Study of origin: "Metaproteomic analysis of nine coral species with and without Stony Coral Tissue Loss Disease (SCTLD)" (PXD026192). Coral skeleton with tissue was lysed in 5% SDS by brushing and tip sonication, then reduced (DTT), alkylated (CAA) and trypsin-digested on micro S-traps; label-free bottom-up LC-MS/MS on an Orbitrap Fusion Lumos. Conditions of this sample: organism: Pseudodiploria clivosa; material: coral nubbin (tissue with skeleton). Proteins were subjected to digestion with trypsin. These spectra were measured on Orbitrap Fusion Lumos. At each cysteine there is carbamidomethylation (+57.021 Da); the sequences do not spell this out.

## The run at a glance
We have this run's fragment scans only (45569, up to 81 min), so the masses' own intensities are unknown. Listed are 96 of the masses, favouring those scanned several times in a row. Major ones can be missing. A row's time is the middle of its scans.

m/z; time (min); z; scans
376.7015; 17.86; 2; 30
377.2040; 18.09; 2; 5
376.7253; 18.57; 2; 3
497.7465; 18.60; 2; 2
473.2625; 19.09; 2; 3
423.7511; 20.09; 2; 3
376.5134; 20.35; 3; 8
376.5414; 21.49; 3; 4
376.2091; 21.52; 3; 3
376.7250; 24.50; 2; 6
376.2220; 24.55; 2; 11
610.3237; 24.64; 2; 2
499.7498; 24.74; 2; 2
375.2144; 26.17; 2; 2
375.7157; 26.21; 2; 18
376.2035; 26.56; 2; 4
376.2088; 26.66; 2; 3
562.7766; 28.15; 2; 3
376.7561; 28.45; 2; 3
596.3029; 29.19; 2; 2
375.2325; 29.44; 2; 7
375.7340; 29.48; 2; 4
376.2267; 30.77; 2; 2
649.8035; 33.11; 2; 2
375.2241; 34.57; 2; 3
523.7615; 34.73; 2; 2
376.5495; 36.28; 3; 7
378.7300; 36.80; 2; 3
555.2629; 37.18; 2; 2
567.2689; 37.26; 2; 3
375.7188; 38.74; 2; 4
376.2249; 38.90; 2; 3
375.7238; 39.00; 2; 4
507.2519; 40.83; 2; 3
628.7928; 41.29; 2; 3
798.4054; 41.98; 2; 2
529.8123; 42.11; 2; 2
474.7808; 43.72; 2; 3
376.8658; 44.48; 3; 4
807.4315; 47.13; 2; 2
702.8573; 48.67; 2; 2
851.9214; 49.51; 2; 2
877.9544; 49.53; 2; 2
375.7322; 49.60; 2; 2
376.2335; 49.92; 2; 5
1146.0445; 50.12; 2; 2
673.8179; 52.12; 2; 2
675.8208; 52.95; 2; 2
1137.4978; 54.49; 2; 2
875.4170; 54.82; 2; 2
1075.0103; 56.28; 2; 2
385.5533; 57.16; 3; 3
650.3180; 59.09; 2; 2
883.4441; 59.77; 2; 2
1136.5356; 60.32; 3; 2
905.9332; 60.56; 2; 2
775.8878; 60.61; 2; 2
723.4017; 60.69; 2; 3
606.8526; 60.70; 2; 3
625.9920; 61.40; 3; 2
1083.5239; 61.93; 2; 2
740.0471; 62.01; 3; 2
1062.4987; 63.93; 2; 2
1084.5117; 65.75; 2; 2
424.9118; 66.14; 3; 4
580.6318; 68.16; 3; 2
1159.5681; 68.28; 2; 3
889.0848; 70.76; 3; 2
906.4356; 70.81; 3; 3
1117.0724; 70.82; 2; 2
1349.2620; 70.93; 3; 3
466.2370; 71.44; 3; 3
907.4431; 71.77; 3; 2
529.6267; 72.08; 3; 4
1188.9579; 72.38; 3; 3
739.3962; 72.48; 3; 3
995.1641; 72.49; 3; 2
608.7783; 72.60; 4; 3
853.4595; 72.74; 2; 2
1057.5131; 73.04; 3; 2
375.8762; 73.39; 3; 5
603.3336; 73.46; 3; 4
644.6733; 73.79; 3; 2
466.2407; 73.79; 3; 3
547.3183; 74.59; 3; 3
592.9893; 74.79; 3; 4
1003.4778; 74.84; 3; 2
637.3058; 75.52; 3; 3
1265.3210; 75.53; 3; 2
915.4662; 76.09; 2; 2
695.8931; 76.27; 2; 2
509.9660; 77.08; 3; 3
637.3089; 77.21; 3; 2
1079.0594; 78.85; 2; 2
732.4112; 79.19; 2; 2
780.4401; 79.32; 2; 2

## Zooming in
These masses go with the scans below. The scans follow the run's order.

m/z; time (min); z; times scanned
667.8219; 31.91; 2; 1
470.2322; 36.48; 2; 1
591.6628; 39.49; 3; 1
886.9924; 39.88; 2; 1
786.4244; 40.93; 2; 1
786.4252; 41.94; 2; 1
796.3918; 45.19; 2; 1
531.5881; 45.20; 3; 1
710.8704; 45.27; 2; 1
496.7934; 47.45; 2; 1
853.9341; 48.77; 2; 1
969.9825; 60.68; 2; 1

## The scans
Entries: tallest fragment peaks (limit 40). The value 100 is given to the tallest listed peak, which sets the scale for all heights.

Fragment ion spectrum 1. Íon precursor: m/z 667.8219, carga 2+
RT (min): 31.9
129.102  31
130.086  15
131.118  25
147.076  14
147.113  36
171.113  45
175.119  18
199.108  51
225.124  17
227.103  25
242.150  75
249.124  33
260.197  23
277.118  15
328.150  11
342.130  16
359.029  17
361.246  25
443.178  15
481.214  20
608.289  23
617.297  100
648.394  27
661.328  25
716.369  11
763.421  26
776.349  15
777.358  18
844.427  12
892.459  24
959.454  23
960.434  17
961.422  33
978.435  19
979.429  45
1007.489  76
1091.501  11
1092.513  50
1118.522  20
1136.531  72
Proposed peptide: not identified

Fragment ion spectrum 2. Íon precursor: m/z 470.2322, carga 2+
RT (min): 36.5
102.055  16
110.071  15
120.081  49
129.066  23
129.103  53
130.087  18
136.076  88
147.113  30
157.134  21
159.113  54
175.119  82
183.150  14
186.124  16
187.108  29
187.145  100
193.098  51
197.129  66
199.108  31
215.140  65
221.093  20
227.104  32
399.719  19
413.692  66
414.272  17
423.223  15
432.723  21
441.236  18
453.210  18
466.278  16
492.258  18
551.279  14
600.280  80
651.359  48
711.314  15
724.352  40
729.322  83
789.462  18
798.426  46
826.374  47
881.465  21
Proposed peptide: LPEFYN(deam)R, probability 98%
Fragment assignments: 136.076 = Imm-Y, 729.322 = y5, 175.119 = y1, 600.280 = y4, 413.692 = y6²⁺, 120.081 = Imm-F, 826.374 = y6, 453.210 = y3, 102.055 = Imm-E, 711.314 = y5-H2O, 183.150 = a2

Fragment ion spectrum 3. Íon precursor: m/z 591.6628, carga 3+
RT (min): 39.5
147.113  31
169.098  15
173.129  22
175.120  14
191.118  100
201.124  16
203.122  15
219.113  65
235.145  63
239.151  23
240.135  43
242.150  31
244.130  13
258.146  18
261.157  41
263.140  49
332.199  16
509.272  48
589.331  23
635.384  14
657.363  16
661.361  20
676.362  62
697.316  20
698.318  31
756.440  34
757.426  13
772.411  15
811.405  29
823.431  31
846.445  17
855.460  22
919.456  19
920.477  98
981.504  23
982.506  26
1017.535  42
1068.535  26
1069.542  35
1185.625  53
Proposed peptide: AFIQKPAPPFSGTAVNK, probability 99%
Fragment assignments: 191.118 = a2, 920.477 = y9, 219.113 = b2, 676.362 = y7, 1185.625 = y12, 509.272 = y10²⁺, 1017.535 = y10, 261.157 = y2, 756.440 = b7, 823.431 = y8, 147.113 = y1, 242.150 = int(IQ), 589.331 = y6, 258.146 = y5-NH3²⁺, 657.363 = y13²⁺, 332.199 = b3, 169.098 = int(PA), 244.130 = y2-NH3

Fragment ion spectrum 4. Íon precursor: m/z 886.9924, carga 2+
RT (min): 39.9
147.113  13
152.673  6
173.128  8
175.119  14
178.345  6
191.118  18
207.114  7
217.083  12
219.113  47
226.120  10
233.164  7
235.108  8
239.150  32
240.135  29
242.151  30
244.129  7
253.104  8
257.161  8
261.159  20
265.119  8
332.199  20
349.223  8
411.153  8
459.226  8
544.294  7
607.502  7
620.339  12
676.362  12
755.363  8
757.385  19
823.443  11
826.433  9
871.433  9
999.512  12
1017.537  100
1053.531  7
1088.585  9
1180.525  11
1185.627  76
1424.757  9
The same neutral mass as scan 3, in a different charge state and at about the same time. Shared peaks include that scan's b2, b3, y1, y2, y7, y8, y10 and y12.
Proposed peptide: AFIQKPAPPFSGTAVNK, probability 99%
Fragment assignments: 1017.537 = y10, 1185.627 = y12, 219.113 = b2, 242.151 = int(IQ), 332.199 = b3, 261.159 = y2, 191.118 = a2, 147.113 = y1, 999.512 = y10-H2O, 676.362 = y7, 823.443 = y8, 1088.585 = y11, 1424.757 = y14-NH3, 257.161 = int(QK), 235.108 = int(FS), 207.114 = int(FS-CO), 244.129 = y2-NH3

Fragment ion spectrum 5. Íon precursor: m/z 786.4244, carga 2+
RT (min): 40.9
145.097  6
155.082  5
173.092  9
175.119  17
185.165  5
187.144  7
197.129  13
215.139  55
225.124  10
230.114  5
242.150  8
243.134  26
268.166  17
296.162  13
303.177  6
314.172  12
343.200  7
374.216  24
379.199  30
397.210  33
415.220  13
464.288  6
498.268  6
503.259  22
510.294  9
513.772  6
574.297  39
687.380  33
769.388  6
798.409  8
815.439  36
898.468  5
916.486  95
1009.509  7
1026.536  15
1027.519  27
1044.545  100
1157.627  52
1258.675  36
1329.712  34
Proposed peptide: EIATLQTQLGE(me)AQR, probability 70%; none of these, probability 30%
Fragment assignments: 1044.545 = y9, 916.486 = y8, 215.139 = a2, 1157.627 = y10, 574.297 = y5, 815.439 = y7, 1258.675 = y11, 1329.712 = y12, 397.210 = b4-H2O, 687.380 = y6, 1027.519 = y9-NH3, 243.134 = b2, 374.216 = y3, 175.119 = y1, 1026.536 = y9-H2O, 296.162 = b3-H2O, 415.220 = b4, 314.172 = b3, 225.124 = b2-H2O, 510.294 = b5-H2O, 173.092 = int(AT), 242.150 = int(LQ), 798.409 = y7-NH3, 343.200 = int(TLQ), 513.772 = y9-H2O²⁺, 303.177 = y2, 145.097 = int(AT-CO), 155.082 = int(AT-H2O), 230.114 = int(QT), 898.468 = y8-H2O

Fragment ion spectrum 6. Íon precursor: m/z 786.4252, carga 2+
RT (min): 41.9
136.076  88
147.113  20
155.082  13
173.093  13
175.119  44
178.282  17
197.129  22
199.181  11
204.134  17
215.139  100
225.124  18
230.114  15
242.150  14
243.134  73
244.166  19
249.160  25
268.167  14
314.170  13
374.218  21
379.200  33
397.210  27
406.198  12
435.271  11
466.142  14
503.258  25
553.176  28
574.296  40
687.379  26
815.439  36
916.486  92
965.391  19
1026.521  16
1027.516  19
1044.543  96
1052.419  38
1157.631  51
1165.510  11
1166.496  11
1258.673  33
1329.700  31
Proposed peptide: EITALQTQLGE(me)AQR, probability 50%; EIATLQTQLGE(me)AQR, probability 30%; none of these, probability 20%
Fragment assignments (top candidate): 215.139 = a2, 1044.543 = y9, 916.486 = y8, 243.134 = b2, 1157.631 = y10, 175.119 = y1, 574.296 = y5, 815.439 = y7, 397.210 = b4-H2O, 687.379 = y6, 374.218 = y3, 1027.516 = y9-NH3, 225.124 = b2-H2O, 230.114 = int(QT), 242.150 = int(LQ), 173.093 = int(TA), 314.170 = int(LGE(me)), 155.082 = int(TA-H2O)

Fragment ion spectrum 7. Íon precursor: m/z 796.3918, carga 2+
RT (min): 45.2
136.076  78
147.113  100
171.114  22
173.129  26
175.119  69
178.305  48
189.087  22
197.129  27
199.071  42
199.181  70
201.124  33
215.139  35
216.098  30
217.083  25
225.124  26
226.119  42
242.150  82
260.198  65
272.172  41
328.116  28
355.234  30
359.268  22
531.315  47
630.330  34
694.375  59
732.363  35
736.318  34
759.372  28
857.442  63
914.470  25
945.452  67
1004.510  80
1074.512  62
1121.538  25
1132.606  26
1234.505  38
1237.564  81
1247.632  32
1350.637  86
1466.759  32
Proposed peptide: NTEDKFYYGDVLK, probability 90%
Fragment assignments: 147.113 = y1, 1004.510 = y8, 136.076 = Imm-Y, 260.198 = y2, 857.442 = y7, 694.375 = y6, 531.315 = y5, 199.071 = b2-NH3, 1247.632 = y10, 216.098 = b2, 328.116 = b3-NH3, 1132.606 = y9, 359.268 = y3

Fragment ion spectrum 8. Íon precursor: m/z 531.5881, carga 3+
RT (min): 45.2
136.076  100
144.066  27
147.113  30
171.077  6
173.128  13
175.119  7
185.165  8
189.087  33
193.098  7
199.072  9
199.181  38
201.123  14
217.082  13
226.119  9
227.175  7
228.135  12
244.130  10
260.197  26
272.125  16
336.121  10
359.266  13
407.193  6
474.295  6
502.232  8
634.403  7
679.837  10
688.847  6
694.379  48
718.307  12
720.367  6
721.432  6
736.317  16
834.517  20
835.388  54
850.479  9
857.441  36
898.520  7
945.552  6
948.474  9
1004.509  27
Relative to scan 7, the neutral mass is about 0.97 Da heavier. The peaks in common include that scan's y1, y2, y3, y6, y7 and y8.
Proposed peptide: N(deam)TEDKFYYGDVLK, probability 95%
Fragment assignments: 136.076 = Imm-Y, 694.379 = y6, 857.441 = y7, 189.087 = a2, 147.113 = y1, 1004.509 = y8, 260.197 = y2, 736.317 = b6, 272.125 = int(GDV), 359.266 = y3, 217.082 = b2, 718.307 = b6-H2O, 336.121 = int(YGD), 679.837 = y11-H2O²⁺, 244.130 = int(DK), 199.072 = b2-H2O, 688.847 = y11²⁺, 474.295 = y4

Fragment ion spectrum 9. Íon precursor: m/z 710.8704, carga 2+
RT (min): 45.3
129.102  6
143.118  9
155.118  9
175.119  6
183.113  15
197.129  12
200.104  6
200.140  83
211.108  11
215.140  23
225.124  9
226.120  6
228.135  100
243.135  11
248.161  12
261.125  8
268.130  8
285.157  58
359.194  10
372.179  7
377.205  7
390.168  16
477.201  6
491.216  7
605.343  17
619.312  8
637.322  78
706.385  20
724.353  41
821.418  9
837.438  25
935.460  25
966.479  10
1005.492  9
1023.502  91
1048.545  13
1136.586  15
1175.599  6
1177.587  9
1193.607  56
Proposed peptide: ELEINDTPYGLR at M+1, probability 90%
Fragment assignments: 637.322 = y11-NH3²⁺, 935.460 = y8, 215.140 = a2, 706.385 = y6, 605.343 = y5, 1048.545 = y9, 243.135 = b2, 225.124 = b2-H2O, 821.418 = y7, 1177.587 = y10, 372.179 = b3, 477.201 = int(DTPY), 175.119 = y1

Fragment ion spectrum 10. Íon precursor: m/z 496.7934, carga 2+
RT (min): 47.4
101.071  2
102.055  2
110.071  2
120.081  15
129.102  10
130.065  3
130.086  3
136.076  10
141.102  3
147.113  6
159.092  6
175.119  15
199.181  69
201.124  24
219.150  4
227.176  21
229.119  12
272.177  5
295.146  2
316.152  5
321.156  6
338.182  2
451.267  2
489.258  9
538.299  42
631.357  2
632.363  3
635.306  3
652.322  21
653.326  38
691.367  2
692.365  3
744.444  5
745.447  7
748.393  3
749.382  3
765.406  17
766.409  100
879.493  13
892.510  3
Proposed peptide: LIIN(deam)SLYR, probability 99%
Fragment assignments: 766.409 = y6, 199.181 = a2, 538.299 = y4, 653.326 = y5, 201.124 = int(SL), 227.176 = b2, 175.119 = y1, 879.493 = y7, 229.119 = int(IN(deam)), 136.076 = Imm-Y, 321.156 = y2-NH3, 316.152 = int(IN(deam)S), 749.382 = y6-NH3, 748.393 = y6-H2O, 338.182 = y2, 451.267 = y3

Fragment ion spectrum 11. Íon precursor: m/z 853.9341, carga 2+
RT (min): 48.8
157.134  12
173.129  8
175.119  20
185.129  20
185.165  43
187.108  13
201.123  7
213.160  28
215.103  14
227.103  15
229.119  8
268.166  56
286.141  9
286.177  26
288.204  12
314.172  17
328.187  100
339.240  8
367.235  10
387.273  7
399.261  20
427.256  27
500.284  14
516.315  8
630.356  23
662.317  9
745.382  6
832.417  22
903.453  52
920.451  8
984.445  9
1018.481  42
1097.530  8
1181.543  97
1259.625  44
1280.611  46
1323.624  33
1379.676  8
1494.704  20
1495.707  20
Proposed peptide: VLDVVYN(deam)ASN(deam)NELVR, probability 95%
Fragment assignments: 328.187 = b3, 1181.543 = y10, 903.453 = y8, 1280.611 = y11, 185.165 = a2, 1018.481 = y9, 213.160 = b2, 427.256 = b4, 630.356 = y5, 832.417 = y7, 1495.707 = y13 M+1, 399.261 = a4, 1494.704 = y13, 175.119 = y1, 314.172 = int(DVV), 215.103 = int(DV), 187.108 = int(DV-CO), 516.315 = y4, 229.119 = int(LD), 1379.676 = y12, 387.273 = y3, 201.123 = int(LD-CO), 745.382 = y6

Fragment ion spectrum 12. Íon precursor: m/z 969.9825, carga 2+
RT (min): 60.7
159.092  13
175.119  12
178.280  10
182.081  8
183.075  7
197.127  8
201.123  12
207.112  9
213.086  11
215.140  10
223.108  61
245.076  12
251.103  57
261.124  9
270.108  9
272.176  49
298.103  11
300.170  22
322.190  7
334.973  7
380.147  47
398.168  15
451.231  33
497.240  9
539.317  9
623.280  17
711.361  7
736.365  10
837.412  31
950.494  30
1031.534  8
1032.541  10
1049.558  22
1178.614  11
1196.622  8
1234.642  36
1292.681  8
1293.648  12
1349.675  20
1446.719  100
Proposed peptide: SYELPDGQVITIGDERF, probability 99%
Fragment assignments: 1446.719 = y13, 223.108 = a2, 251.103 = b2, 380.147 = b3, 1234.642 = y11, 451.231 = y3, 837.412 = y7, 950.494 = y8, 1049.558 = y9, 1349.675 = y12, 623.280 = y5, 398.168 = int(PDGQ), 245.076 = int(DE), 213.086 = int(PD), 215.140 = int(IT), 736.365 = y6, 1032.541 = y9-NH3, 270.108 = int(PDG), 197.127 = int(IT-H2O), 322.190 = y2

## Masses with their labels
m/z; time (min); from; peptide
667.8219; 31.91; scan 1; no label
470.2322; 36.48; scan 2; LPEFYN(deam)R
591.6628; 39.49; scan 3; AFIQKPAPPFSGTAVNK
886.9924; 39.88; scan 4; AFIQKPAPPFSGTAVNK
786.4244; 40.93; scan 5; EIATLQTQLGE(me)AQR (uncertain)
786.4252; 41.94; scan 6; EITALQTQLGE(me)AQR (only a guess)
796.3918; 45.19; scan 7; NTEDKFYYGDVLK
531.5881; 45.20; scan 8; N(deam)TEDKFYYGDVLK
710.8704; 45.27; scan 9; ELEINDTPYGLR at M+1
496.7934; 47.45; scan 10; LIIN(deam)SLYR
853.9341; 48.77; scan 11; VLDVVYN(deam)ASN(deam)NELVR
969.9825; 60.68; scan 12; SYELPDGQVITIGDERF